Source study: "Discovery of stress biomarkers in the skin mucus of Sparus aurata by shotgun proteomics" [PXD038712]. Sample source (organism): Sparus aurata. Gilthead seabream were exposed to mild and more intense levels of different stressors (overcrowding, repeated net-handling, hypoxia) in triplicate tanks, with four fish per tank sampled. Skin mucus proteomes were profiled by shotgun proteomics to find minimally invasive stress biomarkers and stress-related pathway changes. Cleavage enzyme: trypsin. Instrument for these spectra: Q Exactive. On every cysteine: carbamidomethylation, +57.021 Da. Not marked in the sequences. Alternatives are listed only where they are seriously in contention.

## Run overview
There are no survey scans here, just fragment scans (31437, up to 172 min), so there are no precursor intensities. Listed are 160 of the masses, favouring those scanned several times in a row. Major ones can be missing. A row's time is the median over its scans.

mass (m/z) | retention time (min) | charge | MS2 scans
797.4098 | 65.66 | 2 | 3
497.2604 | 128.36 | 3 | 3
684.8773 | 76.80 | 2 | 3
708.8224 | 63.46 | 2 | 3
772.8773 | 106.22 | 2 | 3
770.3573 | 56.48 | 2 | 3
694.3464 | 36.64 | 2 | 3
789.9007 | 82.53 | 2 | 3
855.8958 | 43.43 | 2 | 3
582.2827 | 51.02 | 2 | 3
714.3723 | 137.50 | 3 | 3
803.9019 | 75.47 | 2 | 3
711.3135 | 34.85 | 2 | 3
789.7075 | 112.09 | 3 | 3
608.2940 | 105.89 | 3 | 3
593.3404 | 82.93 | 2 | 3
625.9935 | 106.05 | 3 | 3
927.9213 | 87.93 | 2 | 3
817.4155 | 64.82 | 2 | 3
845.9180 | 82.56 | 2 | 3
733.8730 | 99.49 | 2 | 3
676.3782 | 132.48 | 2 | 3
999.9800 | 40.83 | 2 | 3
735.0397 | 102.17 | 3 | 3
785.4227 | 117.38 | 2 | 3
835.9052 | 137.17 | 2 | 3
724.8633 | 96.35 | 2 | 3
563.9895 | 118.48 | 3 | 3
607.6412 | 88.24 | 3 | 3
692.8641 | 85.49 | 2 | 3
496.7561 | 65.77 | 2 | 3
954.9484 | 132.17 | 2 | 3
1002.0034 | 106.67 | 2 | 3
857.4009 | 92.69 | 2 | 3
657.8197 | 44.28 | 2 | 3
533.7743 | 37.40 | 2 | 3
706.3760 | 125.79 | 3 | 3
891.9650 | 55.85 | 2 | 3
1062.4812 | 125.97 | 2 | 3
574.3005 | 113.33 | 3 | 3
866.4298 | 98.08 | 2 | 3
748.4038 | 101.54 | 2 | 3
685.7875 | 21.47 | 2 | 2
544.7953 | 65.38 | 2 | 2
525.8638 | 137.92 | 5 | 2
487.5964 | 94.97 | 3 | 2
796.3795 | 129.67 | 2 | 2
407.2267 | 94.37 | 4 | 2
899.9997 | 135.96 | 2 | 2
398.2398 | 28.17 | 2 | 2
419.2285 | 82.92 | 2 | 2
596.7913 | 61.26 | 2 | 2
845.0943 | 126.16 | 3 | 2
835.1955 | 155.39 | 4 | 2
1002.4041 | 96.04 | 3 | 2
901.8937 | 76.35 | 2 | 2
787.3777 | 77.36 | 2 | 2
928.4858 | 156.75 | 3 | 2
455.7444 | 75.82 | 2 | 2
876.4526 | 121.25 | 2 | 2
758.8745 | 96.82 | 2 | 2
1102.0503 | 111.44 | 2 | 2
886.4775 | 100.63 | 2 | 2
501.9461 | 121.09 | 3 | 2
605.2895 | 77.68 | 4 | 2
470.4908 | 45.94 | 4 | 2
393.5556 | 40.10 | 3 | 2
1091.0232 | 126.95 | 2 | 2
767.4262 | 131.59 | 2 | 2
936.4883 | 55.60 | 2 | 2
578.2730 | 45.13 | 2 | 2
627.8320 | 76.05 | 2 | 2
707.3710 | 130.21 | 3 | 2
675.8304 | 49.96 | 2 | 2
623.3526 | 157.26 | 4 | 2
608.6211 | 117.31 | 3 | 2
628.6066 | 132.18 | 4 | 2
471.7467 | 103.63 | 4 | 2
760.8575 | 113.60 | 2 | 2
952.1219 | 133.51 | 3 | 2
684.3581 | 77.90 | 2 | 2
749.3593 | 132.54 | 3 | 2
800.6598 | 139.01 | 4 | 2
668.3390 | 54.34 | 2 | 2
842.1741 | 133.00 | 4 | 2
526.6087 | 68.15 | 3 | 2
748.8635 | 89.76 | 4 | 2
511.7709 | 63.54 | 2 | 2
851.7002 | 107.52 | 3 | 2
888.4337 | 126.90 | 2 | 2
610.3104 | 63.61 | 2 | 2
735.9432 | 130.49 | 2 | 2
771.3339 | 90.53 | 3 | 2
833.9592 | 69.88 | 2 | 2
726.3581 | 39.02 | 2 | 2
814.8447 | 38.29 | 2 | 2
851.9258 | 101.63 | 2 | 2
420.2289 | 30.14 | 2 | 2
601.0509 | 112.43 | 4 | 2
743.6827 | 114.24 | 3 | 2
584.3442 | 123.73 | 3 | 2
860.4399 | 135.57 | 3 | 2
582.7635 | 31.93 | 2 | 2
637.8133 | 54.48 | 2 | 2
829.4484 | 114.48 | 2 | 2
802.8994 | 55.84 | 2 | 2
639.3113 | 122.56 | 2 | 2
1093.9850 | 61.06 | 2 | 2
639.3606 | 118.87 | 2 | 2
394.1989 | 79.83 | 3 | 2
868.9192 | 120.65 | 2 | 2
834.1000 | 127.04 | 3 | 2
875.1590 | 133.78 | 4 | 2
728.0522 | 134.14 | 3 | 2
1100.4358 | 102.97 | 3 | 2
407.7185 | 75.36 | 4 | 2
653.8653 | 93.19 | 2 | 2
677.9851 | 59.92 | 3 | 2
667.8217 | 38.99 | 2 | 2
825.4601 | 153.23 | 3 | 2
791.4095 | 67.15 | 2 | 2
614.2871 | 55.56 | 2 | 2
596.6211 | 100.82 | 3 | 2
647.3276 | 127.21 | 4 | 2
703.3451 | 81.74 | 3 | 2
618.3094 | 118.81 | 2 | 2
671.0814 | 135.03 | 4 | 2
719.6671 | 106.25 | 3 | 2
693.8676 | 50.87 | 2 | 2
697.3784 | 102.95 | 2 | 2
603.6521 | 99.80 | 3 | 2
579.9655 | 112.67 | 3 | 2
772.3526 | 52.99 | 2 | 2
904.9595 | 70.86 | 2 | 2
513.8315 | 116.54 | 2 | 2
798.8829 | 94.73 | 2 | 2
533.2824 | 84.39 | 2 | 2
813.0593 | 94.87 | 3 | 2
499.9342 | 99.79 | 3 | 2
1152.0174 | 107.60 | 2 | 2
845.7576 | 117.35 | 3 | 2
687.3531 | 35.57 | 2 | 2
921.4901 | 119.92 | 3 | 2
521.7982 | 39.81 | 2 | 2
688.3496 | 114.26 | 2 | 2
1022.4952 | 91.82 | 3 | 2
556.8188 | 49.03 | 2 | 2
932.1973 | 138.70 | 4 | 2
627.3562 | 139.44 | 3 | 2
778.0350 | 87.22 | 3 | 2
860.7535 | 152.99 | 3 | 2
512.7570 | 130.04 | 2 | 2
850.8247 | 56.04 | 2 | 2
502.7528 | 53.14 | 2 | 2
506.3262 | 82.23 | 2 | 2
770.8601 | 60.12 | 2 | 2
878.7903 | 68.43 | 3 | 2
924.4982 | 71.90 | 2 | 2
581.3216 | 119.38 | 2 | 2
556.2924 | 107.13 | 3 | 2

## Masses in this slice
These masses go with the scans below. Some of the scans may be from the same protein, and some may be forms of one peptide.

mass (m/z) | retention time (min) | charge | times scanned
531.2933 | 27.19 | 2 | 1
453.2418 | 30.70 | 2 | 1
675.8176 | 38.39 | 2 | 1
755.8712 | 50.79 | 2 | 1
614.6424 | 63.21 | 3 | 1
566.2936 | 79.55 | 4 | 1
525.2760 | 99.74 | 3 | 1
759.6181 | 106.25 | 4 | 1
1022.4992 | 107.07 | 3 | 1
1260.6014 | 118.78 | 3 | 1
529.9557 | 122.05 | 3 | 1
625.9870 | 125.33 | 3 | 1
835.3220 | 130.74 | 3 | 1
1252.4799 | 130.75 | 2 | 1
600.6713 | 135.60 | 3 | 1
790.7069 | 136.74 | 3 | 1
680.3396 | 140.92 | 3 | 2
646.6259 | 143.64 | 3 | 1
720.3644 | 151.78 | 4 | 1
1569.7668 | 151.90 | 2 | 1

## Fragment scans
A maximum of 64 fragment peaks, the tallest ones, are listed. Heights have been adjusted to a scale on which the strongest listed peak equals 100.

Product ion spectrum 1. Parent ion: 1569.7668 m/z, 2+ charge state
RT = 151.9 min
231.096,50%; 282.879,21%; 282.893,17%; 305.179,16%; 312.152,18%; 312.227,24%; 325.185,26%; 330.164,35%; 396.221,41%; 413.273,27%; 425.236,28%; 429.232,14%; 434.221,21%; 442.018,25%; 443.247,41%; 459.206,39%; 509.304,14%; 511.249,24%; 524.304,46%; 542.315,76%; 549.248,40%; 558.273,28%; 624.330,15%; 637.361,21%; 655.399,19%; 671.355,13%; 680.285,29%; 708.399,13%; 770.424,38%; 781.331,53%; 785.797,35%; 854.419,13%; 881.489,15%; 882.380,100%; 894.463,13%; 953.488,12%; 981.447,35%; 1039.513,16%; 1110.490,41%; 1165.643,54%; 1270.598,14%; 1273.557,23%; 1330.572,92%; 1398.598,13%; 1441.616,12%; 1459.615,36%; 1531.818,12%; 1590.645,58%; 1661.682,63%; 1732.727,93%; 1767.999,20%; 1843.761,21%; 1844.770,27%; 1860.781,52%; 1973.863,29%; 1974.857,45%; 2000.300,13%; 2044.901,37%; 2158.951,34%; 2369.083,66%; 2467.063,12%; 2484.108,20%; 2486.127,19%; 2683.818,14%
Peptide: VIVTEIDPINALQAAMEGYEVTTMDEASK
ID confidence: 99%
Matched peaks: 231.096: int(TE), 305.179: y3, 312.152: int(VTE-H2O), 312.227: b3, 325.185: int(PIN), 330.164: int(VTE), 396.221: int(PINA), 413.273: b4, 434.221: y4, 443.247: int(IVTE), 459.206: int(TEID), 509.304: int(PINAL), 524.304: b5-H2O, 542.315: b5, 549.248: y5, 637.361: int(PINALQ), 655.399: b6, 680.285: y6, 770.424: b7, 781.331: y7, 882.380: y8, 981.447: y9, 1110.490: y10, 1165.643: b11, 1273.557: y11, 1330.572: y12, 1441.616: y13-H2O, 1459.615: y13, 1531.818: b15-NH3, 1590.645: y14, 1661.682: y15, 1732.727: y16, 1843.761: y17-NH3, 1844.770: y17-NH3 13C, 1860.781: y17, 1973.863: y18, 1974.857: y18 13C, 2044.901: y19, 2158.951: y20, 2369.083: y22, 2467.063: y23-NH3, 2484.108: y23

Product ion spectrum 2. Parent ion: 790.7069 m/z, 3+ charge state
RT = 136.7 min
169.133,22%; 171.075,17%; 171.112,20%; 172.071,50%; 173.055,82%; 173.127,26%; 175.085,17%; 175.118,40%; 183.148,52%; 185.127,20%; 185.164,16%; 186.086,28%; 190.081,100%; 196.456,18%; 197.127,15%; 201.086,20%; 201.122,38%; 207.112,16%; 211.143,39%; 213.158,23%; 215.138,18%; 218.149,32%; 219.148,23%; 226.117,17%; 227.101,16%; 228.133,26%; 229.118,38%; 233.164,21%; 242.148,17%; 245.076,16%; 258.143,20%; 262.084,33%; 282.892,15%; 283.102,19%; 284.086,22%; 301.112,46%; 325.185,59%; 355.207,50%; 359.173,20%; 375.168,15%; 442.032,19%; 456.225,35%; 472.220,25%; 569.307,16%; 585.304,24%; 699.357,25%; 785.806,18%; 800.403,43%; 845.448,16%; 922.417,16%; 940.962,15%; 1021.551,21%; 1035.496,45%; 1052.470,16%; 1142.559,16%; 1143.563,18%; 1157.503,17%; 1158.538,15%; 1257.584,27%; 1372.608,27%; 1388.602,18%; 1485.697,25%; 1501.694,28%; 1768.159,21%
Peptide: DGQPLNM(ox)ILDDGGDLTNMVHAK
ID confidence: 90%
Matched peaks: 173.055: b2, 201.122: y2-NH3, 218.149: y2, 283.102: b3-H2O, 284.086: b3-NH3, 301.112: b3, 325.185: int(PLN), 355.207: y3, 375.168: int(LNM(ox)), 472.220: int(PLNM(ox)), 585.304: int(PLNM(ox)I), 699.357: y6, 800.403: y7, 1035.496: y19++, 1142.559: y11, 1143.563: y11 13C, 1257.584: y12, 1372.608: y13, 1485.697: y14

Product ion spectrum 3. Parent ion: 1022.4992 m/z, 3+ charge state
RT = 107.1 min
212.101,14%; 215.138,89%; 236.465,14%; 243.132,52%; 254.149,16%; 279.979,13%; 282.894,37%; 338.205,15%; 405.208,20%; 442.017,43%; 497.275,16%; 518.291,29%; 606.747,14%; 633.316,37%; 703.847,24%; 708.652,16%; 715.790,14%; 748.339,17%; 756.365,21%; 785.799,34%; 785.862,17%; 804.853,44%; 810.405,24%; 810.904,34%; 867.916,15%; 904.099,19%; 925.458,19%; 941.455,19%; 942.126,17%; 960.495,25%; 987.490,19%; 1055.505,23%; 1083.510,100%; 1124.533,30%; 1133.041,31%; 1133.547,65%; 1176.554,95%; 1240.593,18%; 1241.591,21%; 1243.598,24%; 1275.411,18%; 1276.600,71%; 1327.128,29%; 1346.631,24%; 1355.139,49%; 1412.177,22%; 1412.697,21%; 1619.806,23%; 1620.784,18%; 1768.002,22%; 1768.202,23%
Peptide: EILGTAQ(deam)SVGCTIDGRPPHDVIDDINSGK
ID confidence: 60%
Not ruled out: EILGTAQSVGCTIDGRPPHDVIDDINSGK selected as M+1, 20%
Deamidation and a 13C precursor both add about 1 Da.
Matched peaks, assuming the first: 215.138: a2, 243.132: b2, 338.205: b3-H2O, 405.208: y4, 518.291: y5, 633.316: y6, 703.847: y13++, 748.339: y7, 810.405: y15++, 810.904: y15++ 13C, 867.916: y16++, 960.495: y9, 1083.510: y20++, 1124.533: y21-NH3++, 1133.041: y21++, 1133.547: y21++ 13C, 1176.554: y22++, 1276.600: y24++, 1327.128: y25++, 1346.631: y26-H2O++, 1412.177: y27++, 1619.806: y15

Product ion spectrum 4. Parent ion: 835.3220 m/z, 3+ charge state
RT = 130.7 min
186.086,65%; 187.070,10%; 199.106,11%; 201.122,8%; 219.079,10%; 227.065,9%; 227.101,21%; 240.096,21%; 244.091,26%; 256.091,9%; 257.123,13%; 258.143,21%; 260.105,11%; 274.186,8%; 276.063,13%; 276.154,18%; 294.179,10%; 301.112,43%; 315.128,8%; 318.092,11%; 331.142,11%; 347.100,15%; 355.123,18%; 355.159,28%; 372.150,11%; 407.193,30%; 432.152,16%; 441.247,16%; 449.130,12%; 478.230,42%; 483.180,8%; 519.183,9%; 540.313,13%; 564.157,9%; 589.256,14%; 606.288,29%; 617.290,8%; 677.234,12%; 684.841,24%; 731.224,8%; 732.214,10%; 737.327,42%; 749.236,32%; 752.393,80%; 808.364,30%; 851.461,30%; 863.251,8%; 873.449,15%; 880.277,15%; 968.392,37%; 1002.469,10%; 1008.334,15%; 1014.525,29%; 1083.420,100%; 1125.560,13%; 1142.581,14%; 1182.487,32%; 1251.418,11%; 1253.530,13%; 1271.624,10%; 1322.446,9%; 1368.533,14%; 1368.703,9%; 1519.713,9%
Peptide: NADMSDDMQQDAVDCAMQAMEK
ID confidence: 99%
Matched peaks: 186.086: b2, 187.070: int(AD), 219.079: int(MS), 244.091: int(QD), 257.123: int(QQ), 258.143: y2-H2O, 260.105: int(MQ), 276.063: int(DC), 276.154: y2, 301.112: b3, 315.128: int(QDA), 318.092: int(SDD), 331.142: int(AMQ), 347.100: int(DCA), 372.150: int(QQD), 407.193: y3, 432.152: b4, 449.130: int(DMSD), 478.230: y4, 519.183: b5, 589.256: y5-NH3, 606.288: y5, 731.224: b7-H2O, 732.214: b7-NH3, 737.327: y6, 749.236: b7, 808.364: y7, 863.251: b8-NH3, 880.277: b8, 968.392: y8, 1008.334: b9, 1083.420: y9, 1182.487: y10, 1251.418: b11, 1253.530: y11, 1322.446: b12

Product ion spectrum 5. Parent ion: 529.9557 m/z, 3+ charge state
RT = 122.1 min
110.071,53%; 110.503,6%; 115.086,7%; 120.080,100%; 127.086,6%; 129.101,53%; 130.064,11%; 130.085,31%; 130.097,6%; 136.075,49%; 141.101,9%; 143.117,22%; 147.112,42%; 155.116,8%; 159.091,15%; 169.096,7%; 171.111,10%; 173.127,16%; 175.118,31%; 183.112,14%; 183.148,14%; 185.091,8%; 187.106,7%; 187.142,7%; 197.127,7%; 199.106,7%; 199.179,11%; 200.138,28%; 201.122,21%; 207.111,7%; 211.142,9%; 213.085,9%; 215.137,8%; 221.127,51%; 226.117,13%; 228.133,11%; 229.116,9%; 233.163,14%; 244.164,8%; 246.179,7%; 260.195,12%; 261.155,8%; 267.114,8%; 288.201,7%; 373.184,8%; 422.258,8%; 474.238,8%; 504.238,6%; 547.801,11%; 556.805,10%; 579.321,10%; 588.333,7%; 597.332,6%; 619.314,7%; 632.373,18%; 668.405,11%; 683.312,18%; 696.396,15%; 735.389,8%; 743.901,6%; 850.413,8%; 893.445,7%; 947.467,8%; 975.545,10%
Peptide: TFNLHTELPQFIK
ID confidence: 99%
Matched peaks: 110.071: imm. H, 120.080: imm. F, 129.101: y1-H2O, 130.085: y1-NH3, 147.112: y1, 221.127: a2, 260.195: y2, 373.184: int(PQF), 547.801: y9-H2O++, 556.805: y9++, 632.373: y5, 735.389: y12-NH3++, 743.901: y12++, 975.545: y8

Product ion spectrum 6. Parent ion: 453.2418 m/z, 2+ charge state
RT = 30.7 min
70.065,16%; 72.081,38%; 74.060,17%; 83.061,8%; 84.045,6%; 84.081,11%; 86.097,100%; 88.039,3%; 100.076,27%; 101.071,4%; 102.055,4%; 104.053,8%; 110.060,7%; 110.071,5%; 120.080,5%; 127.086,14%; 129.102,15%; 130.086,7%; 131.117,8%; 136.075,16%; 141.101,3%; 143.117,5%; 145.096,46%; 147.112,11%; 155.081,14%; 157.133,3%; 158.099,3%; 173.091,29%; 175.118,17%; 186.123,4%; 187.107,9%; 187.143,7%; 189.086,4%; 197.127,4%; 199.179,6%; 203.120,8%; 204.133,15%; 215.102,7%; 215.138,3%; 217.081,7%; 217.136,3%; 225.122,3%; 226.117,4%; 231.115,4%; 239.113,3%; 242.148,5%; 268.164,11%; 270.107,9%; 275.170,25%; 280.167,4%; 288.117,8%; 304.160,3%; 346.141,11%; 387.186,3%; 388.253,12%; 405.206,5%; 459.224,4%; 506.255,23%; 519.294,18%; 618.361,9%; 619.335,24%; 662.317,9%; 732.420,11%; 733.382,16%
Peptide: ATDVMIAGK
ID confidence: 99%
Matched peaks: 72.081: imm. V, 74.060: imm. T, 84.081: imm. K-NH3, 86.097: imm. L/I, 88.039: imm. D, 104.053: imm. M, 129.102: y1-H2O, 130.086: y1-NH3, 145.096: a2, 147.112: y1, 155.081: b2-H2O, 173.091: b2, 186.123: y2-H2O, 187.107: y2-NH3, 189.086: int(TD-CO), 203.120: int(VM-CO), 204.133: y2, 215.102: int(DV), 217.081: int(TD), 231.115: int(VM), 242.148: int(IAG), 270.107: b3-H2O, 275.170: y3, 288.117: b3, 346.141: int(DVM), 387.186: b4, 388.253: y4, 459.224: int(DVMI), 519.294: y5, 618.361: y6, 733.382: y7

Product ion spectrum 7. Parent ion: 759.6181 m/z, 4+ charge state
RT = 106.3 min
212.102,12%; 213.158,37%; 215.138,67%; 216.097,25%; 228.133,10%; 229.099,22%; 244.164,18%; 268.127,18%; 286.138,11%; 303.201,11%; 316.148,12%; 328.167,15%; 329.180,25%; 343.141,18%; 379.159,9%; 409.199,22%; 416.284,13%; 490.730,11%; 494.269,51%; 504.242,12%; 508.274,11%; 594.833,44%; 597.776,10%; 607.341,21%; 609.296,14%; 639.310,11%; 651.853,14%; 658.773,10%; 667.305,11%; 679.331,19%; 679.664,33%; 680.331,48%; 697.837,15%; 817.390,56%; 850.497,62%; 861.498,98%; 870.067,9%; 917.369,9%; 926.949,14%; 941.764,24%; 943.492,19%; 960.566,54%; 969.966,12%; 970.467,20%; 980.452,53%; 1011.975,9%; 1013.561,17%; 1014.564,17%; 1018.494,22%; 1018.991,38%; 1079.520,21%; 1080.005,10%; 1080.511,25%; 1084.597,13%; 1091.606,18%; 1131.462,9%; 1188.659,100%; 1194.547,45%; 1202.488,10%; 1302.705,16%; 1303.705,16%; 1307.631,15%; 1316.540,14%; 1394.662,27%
Peptide: VITNYQSAHDVDANLSIDVYHADYGVR
ID confidence: 90%
Matched peaks: 213.158: b2, 286.138: int(VDA), 316.148: int(SID), 329.180: int(ITN), 379.159: int(TNY), 409.199: y7++, 490.730: y8++, 494.269: y4, 597.776: y10++, 609.296: y5, 680.331: y6, 697.837: y12++, 817.390: y7, 870.067: y23+++, 941.764: y25+++, 969.966: b18-H2O++, 970.467: b18-H2O++ 13C, 980.452: y8, 1079.520: y9, 1080.005: y19++, 1194.547: y10, 1307.631: y11, 1394.662: y12

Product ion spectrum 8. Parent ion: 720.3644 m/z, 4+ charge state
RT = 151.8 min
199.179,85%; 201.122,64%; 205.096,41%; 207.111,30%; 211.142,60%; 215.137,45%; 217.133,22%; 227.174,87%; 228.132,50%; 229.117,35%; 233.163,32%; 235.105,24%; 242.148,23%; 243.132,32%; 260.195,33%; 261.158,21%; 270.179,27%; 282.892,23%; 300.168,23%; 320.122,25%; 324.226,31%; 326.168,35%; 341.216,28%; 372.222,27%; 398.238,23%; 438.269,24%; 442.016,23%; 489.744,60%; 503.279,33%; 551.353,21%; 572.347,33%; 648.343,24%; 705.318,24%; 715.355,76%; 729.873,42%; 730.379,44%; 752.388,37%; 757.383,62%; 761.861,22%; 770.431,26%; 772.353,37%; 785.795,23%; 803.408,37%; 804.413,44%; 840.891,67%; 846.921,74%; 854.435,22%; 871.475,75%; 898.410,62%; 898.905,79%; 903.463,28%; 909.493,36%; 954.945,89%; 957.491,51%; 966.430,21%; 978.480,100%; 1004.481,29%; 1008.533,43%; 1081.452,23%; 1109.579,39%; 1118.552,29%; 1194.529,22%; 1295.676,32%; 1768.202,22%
Peptide: GFDPLLNLVLDGTIEYMRDPDDQLK selected as M+1
ID confidence: 98%
Matched peaks: 205.096: b2, 260.195: y2, 320.122: b3, 324.226: int(PLL), 326.168: int(DPL), 341.216: int(LLN), 438.269: int(PLLN), 503.279: y4, 551.353: int(PLLNL), 705.318: y11++, 715.355: y6, 757.383: b7, 761.861: y12++, 840.891: y14++, 898.410: y15++, 898.905: y15++ 13C, 954.945: y16++, 1004.481: y17++

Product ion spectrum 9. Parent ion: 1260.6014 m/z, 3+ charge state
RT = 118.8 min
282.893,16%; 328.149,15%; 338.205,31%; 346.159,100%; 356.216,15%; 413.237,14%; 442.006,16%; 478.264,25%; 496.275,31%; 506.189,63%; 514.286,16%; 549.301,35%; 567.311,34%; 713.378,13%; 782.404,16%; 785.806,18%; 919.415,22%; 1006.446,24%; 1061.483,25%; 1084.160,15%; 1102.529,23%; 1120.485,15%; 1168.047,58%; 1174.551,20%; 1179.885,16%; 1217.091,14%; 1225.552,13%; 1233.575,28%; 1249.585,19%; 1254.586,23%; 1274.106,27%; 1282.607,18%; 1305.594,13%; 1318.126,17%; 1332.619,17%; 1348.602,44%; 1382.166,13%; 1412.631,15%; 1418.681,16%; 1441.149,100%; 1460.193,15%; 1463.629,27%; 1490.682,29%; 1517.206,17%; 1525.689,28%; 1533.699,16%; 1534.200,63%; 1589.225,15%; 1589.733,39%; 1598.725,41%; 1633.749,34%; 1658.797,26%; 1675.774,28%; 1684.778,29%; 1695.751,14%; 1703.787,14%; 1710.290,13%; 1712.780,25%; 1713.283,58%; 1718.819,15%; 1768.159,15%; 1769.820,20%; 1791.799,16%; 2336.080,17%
Peptide: EILGTAQSVGCTIDGRPPHDVIDDINSGKVECPTE
ID confidence: 99%
Matched peaks: 328.149: y3-H2O, 338.205: b3-H2O, 346.159: y3, 356.216: b3, 413.237: b4, 496.275: b5-H2O, 506.189: y4, 514.286: b5, 567.311: b6-H2O, 713.378: b7, 782.404: b8-H2O, 919.415: y8, 1006.446: y9, 1061.483: y19++, 1102.529: b21++, 1120.485: y10, 1168.047: y21++, 1179.885: y33+++, 1225.552: y22++, 1233.575: y11, 1254.586: precursor-H2O+++, 1274.106: b24++, 1332.619: y24++, 1348.602: y12, 1412.631: y25++, 1441.149: y26++, 1463.629: y13, 1490.682: y27++, 1525.689: y28-NH3++, 1534.200: y28++, 1589.225: y29-H2O++, 1589.733: y29-H2O++ 13C, 1633.749: y30++, 1658.797: b16, 1675.774: y15, 1703.787: y32-H2O++, 1712.780: y32++, 1713.283: y32++ 13C

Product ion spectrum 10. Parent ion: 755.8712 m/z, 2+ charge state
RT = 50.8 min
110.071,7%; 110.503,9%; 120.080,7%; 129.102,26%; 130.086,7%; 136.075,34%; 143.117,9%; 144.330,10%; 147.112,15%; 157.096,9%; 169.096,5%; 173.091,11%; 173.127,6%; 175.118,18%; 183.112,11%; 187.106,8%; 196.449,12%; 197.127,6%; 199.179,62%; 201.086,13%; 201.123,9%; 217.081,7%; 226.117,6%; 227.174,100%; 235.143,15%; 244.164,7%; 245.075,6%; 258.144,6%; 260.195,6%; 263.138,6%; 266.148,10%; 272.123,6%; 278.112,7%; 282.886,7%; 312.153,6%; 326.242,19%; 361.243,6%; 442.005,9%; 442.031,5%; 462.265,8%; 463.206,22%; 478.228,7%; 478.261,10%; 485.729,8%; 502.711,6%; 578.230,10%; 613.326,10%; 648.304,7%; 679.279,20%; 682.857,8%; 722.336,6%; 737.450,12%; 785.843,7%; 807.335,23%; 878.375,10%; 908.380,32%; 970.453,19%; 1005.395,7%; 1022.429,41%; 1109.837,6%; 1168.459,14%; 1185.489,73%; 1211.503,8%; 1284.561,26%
Peptide: LLVYNTQTDQCR
ID confidence: 99%
Matched peaks: 136.075: imm. Y, 175.118: y1, 199.179: a2, 217.081: int(TD), 227.174: b2, 235.143: int(VY-CO), 263.138: int(VY), 278.112: int(YN), 326.242: b3, 463.206: y3, 478.228: int(VYNT), 502.711: y8-H2O++, 578.230: y4, 679.279: y5, 807.335: y6, 908.380: y7, 1005.395: y8-NH3, 1022.429: y8, 1168.459: y9-NH3, 1185.489: y9, 1284.561: y10

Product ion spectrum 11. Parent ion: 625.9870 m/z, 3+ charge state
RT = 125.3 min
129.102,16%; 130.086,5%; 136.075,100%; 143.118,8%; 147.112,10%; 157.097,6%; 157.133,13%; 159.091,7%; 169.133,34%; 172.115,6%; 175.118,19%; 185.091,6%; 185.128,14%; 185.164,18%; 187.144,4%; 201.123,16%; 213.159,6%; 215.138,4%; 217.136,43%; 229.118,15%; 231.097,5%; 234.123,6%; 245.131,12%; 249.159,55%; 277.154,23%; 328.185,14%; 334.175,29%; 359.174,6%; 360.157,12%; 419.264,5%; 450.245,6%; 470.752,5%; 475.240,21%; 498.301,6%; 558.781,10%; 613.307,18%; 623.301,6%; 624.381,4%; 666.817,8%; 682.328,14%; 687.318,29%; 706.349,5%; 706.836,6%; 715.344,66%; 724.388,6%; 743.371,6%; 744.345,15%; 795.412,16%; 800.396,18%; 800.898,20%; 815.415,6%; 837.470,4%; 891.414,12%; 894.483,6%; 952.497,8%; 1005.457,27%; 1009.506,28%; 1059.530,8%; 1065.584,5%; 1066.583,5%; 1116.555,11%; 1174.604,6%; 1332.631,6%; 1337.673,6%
Peptide: YLGLPSEGPFKPDHYR
ID confidence: 99%
Matched peaks: 136.075: imm. Y, 157.097: int(PS-CO), 175.118: y1, 185.091: int(PS), 249.159: a2, 277.154: b2, 334.175: b3, 475.240: y3, 558.781: y9++, 623.301: y10++, 666.817: y11++, 687.318: y5, 706.836: y12-NH3++, 715.344: y12++, 800.396: y14++, 800.898: y14++ 13C, 815.415: y6, 1059.530: y8, 1116.555: y9, 1332.631: y11

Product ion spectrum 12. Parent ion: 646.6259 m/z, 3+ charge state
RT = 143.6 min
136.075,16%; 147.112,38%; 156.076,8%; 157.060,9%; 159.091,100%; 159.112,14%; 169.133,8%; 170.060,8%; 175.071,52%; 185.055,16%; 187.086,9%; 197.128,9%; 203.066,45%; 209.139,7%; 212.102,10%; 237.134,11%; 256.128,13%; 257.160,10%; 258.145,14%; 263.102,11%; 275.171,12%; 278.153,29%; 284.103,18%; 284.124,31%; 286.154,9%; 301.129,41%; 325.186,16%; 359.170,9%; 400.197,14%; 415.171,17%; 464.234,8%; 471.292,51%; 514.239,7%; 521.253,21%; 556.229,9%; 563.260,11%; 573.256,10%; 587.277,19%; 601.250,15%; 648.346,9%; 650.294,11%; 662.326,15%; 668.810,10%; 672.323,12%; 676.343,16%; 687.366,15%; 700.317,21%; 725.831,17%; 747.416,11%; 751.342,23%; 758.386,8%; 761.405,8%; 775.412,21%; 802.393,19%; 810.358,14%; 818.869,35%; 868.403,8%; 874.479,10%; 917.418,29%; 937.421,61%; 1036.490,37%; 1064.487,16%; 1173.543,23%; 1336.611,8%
Peptide: DSVWNYHVWTEGWMK
ID confidence: 99%
Matched peaks: 136.075: imm. Y, 147.112: y1, 159.091: imm. W, 175.071: a2, 185.055: b2-H2O, 203.066: b2, 209.139: int(HV-CO), 237.134: int(HV), 278.153: y2, 284.124: b3-H2O, 286.154: int(VW), 301.129: int(WN), 400.197: int(VWN), 415.171: int(NYH), 464.234: y3, 514.239: int(NYHV), 521.253: y4, 563.260: int(VWNY), 587.277: y9++, 601.250: int(WNYH), 650.294: y5, 668.810: y10++, 725.831: y11++, 751.342: y6, 810.358: y12-NH3++, 818.869: y12++, 868.403: y13++, 937.421: y7, 1036.490: y8, 1173.543: y9, 1336.611: y10

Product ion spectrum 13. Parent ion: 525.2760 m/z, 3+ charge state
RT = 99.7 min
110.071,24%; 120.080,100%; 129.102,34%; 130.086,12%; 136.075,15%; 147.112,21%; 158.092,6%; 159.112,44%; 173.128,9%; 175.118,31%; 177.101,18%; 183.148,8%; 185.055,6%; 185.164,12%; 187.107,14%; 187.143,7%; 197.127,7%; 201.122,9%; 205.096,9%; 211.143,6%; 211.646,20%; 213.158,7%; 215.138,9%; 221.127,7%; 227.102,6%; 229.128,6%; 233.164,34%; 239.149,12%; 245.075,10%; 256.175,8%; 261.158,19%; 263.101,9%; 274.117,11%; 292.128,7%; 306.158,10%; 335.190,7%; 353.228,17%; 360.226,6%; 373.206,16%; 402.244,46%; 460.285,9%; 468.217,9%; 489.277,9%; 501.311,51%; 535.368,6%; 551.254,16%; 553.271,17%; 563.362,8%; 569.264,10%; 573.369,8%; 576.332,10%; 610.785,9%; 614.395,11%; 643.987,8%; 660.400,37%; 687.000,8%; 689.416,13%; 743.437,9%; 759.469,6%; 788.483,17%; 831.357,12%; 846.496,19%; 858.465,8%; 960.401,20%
Peptide: HSGSVTFDEIVGVAR
ID confidence: 90%
Matched peaks: 110.071: imm. H, 120.080: imm. F, 158.092: y1-NH3, 175.118: y1, 229.128: y2-NH3, 402.244: y4, 468.217: b5, 501.311: y5, 551.254: b6-H2O, 569.264: b6, 614.395: y6, 743.437: y7, 831.357: b8, 858.465: y8, 960.401: b9

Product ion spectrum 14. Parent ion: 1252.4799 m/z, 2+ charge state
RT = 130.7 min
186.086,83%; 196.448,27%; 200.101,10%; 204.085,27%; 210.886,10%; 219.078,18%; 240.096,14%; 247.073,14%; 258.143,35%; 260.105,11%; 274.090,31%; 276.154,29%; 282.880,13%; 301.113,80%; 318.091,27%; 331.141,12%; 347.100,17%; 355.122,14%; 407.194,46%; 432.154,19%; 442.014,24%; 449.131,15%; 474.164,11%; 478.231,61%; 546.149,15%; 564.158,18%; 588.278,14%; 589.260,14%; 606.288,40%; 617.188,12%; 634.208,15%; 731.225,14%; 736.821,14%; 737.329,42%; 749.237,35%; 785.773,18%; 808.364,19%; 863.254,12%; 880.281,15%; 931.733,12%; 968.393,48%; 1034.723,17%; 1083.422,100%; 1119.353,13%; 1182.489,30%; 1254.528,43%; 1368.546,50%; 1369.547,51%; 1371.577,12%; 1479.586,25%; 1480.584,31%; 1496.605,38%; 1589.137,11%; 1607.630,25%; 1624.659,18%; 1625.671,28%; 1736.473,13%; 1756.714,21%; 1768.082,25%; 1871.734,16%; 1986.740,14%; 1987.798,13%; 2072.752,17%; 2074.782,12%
The same neutral mass as scan 4, in a different charge state and at about the same time. Recurring here: scan 4's y3, y4, y5, y6, y7, y8, y9 and y10.
Peptide: NADMSDDMQQDAVDCAMQAMEK
ID confidence: 99%
Matched peaks: 186.086: b2, 200.101: int(QA), 219.078: int(MS), 247.073: int(DM), 258.143: y2-H2O, 260.105: int(MQ), 276.154: y2, 301.113: b3, 318.091: int(SDD), 331.141: int(AMQ), 347.100: int(DCA), 407.194: y3, 432.154: b4, 449.131: int(DMSD), 478.231: y4, 588.278: y5-H2O, 589.260: y5-NH3, 606.288: y5, 617.188: b6-NH3, 634.208: b6, 731.225: b7-H2O, 737.329: y6, 749.237: b7, 808.364: y7, 863.254: b8-NH3, 880.281: b8, 968.393: y8, 1083.422: y9, 1182.489: y10, 1368.546: y12, 1369.547: y12 13C, 1479.586: y13-NH3, 1480.584: y13-NH3 13C, 1496.605: y13, 1607.630: y14-NH3, 1624.659: y14, 1625.671: y14 13C

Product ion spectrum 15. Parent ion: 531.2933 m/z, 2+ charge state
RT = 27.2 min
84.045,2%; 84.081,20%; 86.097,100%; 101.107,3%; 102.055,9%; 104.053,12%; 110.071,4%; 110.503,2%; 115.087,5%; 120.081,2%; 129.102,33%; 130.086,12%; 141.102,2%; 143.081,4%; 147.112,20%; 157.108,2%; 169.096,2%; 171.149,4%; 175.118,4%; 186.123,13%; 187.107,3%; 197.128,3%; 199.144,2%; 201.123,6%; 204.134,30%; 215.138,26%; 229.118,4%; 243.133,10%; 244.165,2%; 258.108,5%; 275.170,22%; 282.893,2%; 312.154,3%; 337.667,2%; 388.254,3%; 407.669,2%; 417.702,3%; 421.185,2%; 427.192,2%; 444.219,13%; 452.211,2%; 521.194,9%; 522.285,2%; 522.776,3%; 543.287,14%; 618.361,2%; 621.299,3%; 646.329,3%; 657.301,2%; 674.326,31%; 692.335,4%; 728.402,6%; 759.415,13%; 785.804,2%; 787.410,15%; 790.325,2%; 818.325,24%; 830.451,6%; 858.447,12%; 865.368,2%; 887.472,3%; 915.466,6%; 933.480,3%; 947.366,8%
Compared with scan 6, the neutral mass is about 156.10 Da heavier. Shared peaks include that scan's y1, y2, y3, y4 and y6. Moved by the same mass: scan 6's b3 to 444.219 (b4 here), b4 to 543.287 (b5 here).
Peptide: RATDVMIAGK
ID confidence: 99%
Matched peaks: 84.081: imm. K-NH3, 86.097: imm. L/I, 101.107: imm. K, 104.053: imm. M, 129.102: y1-H2O, 130.086: y1-NH3, 147.112: y1, 186.123: y2-H2O, 187.107: y2-NH3, 204.134: y2, 275.170: y3, 337.667: b6++, 388.254: y4, 427.192: b4-NH3, 444.219: b4, 522.285: precursor-H2O++, 522.776: precursor-NH3++, 543.287: b5, 618.361: y6, 646.329: a6, 657.301: b6-NH3, 674.326: b6, 759.415: a7, 787.410: b7, 830.451: a8, 858.447: b8, 887.472: a9, 915.466: b9

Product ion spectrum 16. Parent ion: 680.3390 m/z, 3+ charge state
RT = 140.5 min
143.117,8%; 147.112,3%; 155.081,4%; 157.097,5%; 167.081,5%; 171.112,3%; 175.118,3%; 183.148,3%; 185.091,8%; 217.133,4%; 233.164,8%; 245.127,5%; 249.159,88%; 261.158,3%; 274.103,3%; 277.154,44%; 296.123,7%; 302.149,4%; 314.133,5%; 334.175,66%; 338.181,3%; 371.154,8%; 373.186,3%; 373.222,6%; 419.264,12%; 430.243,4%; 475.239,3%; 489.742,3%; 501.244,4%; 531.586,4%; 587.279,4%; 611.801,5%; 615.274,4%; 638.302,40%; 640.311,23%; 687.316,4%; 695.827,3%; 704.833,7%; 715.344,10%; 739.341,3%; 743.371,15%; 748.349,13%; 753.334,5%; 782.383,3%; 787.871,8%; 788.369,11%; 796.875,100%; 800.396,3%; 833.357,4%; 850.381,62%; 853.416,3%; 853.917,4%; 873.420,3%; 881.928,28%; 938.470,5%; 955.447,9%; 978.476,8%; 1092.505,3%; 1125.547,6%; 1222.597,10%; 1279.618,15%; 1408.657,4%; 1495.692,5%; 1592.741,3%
Relative to scan 11, this peptide measures about 163.06 Da heavier. The peaks in common include scan 11's b2 and b3. Shifted by that mass: scan 11's y1 to 338.181 (y2 here), y3 to 638.302 (y4 here), y5 to 850.381 (y6 here), y6 to 978.476 (y7 here), y8 to 1222.597 (y9 here).
Peptide: YLGLPSEGPFKPDHYRY
ID confidence: 99%
Matched peaks: 143.117: int(LG-CO), 155.081: int(GP), 157.097: int(PS-CO), 167.081: int(PS-H2O), 171.112: int(LG), 185.091: int(PS), 217.133: int(PF-CO), 245.127: int(PF), 249.159: a2, 274.103: int(SEG), 277.154: b2, 296.123: int(PSE-H2O), 302.149: int(GPF), 314.133: int(PSE), 334.175: b3, 338.181: y2, 371.154: int(PSEG), 373.222: int(PFK), 430.243: int(GPFK), 489.742: y7++, 501.244: y3, 611.801: y9++, 615.274: int(PSEGPF), 638.302: y4, 640.311: y10++, 695.827: y11-H2O++, 704.833: y11++, 739.341: y12-H2O++, 748.349: y12++, 753.334: y5, 787.871: y13-H2O++, 788.369: y13-NH3++, 796.875: y13++, 833.357: y6-NH3, 850.381: y6, 853.416: y14++, 853.917: y14++ 13C, 873.420: y15-NH3++, 881.928: y15++, 938.470: y16++, 978.476: y7, 1125.547: y8, 1222.597: y9, 1279.618: y10, 1408.657: y11, 1495.692: y12, 1592.741: y13

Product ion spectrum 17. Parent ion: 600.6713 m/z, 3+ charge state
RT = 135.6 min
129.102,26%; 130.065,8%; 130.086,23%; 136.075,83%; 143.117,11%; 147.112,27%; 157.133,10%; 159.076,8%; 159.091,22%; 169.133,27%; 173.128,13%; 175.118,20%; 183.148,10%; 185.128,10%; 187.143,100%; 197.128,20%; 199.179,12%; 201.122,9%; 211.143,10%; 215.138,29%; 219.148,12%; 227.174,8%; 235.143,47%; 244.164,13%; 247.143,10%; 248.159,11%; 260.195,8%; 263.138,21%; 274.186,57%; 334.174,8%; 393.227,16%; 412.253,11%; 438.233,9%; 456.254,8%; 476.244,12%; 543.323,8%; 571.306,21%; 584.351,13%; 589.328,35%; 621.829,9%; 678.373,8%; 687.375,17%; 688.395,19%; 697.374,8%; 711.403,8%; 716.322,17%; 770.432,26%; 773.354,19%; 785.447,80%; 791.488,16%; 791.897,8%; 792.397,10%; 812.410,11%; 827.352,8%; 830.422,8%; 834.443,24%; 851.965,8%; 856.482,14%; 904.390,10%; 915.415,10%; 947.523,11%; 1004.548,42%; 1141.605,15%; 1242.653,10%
Peptide: RGIEKPPFELPEFIK
ID confidence: 90%
Matched peaks: 129.102: y1-H2O, 130.086: y1-NH3, 147.112: y1, 260.195: y2, 456.254: b4, 584.351: b5, 697.374: b12++, 1004.548: y8-H2O

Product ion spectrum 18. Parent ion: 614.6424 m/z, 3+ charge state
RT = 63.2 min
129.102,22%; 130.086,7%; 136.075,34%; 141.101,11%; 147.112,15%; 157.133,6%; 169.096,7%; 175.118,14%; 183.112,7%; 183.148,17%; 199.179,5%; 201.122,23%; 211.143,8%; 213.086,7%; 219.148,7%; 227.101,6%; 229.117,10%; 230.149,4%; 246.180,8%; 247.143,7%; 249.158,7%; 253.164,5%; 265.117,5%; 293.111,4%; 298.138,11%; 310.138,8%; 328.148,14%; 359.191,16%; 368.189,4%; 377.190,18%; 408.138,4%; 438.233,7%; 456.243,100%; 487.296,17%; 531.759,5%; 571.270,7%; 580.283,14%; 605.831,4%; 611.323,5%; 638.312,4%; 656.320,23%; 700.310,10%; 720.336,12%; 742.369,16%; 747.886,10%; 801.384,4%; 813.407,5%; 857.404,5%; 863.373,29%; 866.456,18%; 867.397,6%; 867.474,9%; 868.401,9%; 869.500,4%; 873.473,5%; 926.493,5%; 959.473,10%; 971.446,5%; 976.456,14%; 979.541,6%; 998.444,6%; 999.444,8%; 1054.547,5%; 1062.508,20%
Peptide: TKEPEAPILYEDPPDK
ID confidence: 99%
Matched peaks: 129.102: y1-H2O, 130.086: y1-NH3, 136.075: imm. Y, 141.101: int(AP-CO), 147.112: y1, 169.096: int(AP), 183.148: int(PI-CO), 211.143: int(PI), 213.086: int(DP), 227.101: int(EP), 230.149: b2, 265.117: int(YE-CO), 293.111: int(YE), 298.138: int(PEA), 310.138: int(DPP), 359.191: b3, 368.189: b7-H2O++, 377.190: b7++, 408.138: int(YED), 438.233: b4-H2O, 456.243: b4, 571.270: y5, 638.312: b6-H2O, 656.320: b6, 700.310: y6, 742.369: b13++, 863.373: y7, 866.456: b8, 976.456: y8, 979.541: b9
Probable second peptide in the scan: IRDLEDALQR [z=2] - 175.118: y1, 487.296: y4, 813.407: b7, 926.493: b8, 959.473: y8, 1054.547: b9

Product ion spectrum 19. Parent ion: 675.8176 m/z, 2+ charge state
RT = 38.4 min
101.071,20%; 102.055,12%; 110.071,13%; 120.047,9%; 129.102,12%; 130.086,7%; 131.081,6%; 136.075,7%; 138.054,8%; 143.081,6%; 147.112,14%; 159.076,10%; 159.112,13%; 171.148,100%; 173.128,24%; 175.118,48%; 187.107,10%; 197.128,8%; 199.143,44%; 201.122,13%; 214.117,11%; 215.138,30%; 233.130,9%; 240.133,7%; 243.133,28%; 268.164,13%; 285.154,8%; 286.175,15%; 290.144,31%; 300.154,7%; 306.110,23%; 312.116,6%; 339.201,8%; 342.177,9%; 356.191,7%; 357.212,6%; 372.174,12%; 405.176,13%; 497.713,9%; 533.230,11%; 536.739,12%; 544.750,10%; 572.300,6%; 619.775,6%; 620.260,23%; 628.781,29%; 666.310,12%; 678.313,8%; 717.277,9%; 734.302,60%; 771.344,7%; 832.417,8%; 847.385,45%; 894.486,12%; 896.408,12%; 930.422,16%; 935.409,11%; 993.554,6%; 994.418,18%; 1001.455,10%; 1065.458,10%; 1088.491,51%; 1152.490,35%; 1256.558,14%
Peptide: VVSAM(ox)INSQDDR
ID confidence: 99%
Matched peaks: 101.071: imm. Q, 131.081: int(SA-CO), 159.076: int(SA), 159.112: int(VS-CO), 171.148: a2, 175.118: y1, 187.107: int(VS), 199.143: b2, 268.164: b3-H2O, 286.175: b3, 290.144: y2, 306.110: int(SAM(ox)), 339.201: b4-H2O, 357.212: b4, 405.176: int(VSAM(ox)), 497.713: y8++, 533.230: y4, 620.260: y5, 717.277: y6-NH3, 734.302: y6, 847.385: y7, 930.422: y8-CH4SO, 994.418: y8, 1001.455: y9-CH4SO, 1065.458: y9, 1088.491: y10-CH4SO, 1152.490: y10

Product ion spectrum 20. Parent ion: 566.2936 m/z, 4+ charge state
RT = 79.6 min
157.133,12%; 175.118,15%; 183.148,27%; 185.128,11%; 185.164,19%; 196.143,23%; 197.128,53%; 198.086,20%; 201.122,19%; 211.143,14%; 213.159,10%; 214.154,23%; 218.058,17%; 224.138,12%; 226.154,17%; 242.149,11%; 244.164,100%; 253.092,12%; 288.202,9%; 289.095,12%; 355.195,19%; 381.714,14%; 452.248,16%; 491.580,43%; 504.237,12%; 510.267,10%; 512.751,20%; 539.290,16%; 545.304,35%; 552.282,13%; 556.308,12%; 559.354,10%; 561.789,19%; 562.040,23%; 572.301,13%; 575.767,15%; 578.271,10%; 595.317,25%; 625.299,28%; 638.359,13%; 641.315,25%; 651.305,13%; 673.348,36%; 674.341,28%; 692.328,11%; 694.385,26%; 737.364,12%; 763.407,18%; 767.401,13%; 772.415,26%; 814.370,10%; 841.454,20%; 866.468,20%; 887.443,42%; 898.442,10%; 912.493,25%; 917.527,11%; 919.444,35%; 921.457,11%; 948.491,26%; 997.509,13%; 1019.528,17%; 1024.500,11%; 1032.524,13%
Peptide: QLVARPDVVEMHDVTAQEPK
ID confidence: 99%
Matched peaks: 185.164: int(LV-CO), 201.122: int(VT), 213.159: int(LV), 214.154: a2, 224.138: b2-H2O, 226.154: y2-H2O, 242.149: b2, 244.164: y2, 253.092: int(HD), 355.195: y3-H2O, 381.714: b7-H2O++, 504.237: y9-NH3++, 512.751: y9++, 545.304: b10-H2O++, 561.789: precursor-H2O++++, 562.040: precursor-NH3++++, 572.301: y5, 578.271: y10++, 641.315: y17+++, 673.348: y6, 674.341: y18+++, 692.328: y12++, 737.364: b13-NH3++, 763.407: b7-NH3, 772.415: y7, 887.443: y8, 1024.500: y9

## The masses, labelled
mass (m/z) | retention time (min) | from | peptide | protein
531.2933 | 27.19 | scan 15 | RATDVMIAGK | AHCY
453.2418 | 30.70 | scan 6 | ATDVMIAGK | AHCY
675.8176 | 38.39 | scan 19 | VVSAM(ox)INSQDDR | Protein-glutamine gamma-glutamyltransferase 2 (A0A671URP0)
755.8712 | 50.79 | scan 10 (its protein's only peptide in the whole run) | LLVYNTQTDQCR | Golgi reassembly-stacking protein 1-like (A0A671XN89) (rests on one peptide)
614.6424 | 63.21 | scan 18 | TKEPEAPILYEDPPDK | APEX1
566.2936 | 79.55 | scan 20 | QLVARPDVVEMHDVTAQEPK | SF3B2
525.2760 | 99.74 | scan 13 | HSGSVTFDEIVGVAR | RPL12
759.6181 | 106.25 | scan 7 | VITNYQSAHDVDANLSIDVYHADYGVR | Protein-glutamine gamma-glutamyltransferase 2 (A0A671URP0)
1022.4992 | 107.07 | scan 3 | EILGTAQ(deam)SVGCTIDGRPPHDVIDDINSGK (uncertain) | RPL12, if the peptide is right
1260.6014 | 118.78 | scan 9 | EILGTAQSVGCTIDGRPPHDVIDDINSGKVECPTE | RPL12
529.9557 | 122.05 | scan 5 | TFNLHTELPQFIK | TTLL12
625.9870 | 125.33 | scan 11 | YLGLPSEGPFKPDHYR | AHCY
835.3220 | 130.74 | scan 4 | NADMSDDMQQDAVDCAMQAMEK | a variant or close relative of dynll1
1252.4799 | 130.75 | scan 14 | NADMSDDMQQDAVDCAMQAMEK | a variant or close relative of dynll1
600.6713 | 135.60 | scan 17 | RGIEKPPFELPEFIK | SF3B2
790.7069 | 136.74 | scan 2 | DGQPLNM(ox)ILDDGGDLTNMVHAK | AHCY
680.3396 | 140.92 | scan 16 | YLGLPSEGPFKPDHYRY | AHCY
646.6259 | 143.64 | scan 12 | DSVWNYHVWTEGWMK | Protein-glutamine gamma-glutamyltransferase 2 (A0A671URP0)
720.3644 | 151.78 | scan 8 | GFDPLLNLVLDGTIEYMRDPDDQLK selected as M+1 | LSM7
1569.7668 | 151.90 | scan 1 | VIVTEIDPINALQAAMEGYEVTTMDEASK | AHCY

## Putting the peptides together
- Scans 1, 2, 6, 11, 15 and 16: 6 peptides of adenosylhomocysteinase (AHCY, A0A671UQ44). These scans cover residues 122-143, 206-215, 240-268 and 417-433 of its 433 residues.
- Scans 7, 12 and 19: 3 peptides of Protein-glutamine gamma-glutamyltransferase 2 (A0A671URP0). These scans cover residues 228-239, 302-328 and 334-348 of its 460 residues.
- Scans 9 and 13: 2 peptides of Large ribosomal subunit protein uL11 (RPL12, A0A671X112). These scans cover residues 86-100 and 117-151 of its 151 residues. Scan 3 may belong here too.
- Scans 17 and 20: 2 peptides of Splicing factor 3b, subunit 2 (SF3B2, A0A671VAC5). These scans cover residues 453-472 and 501-515 of its 883 residues.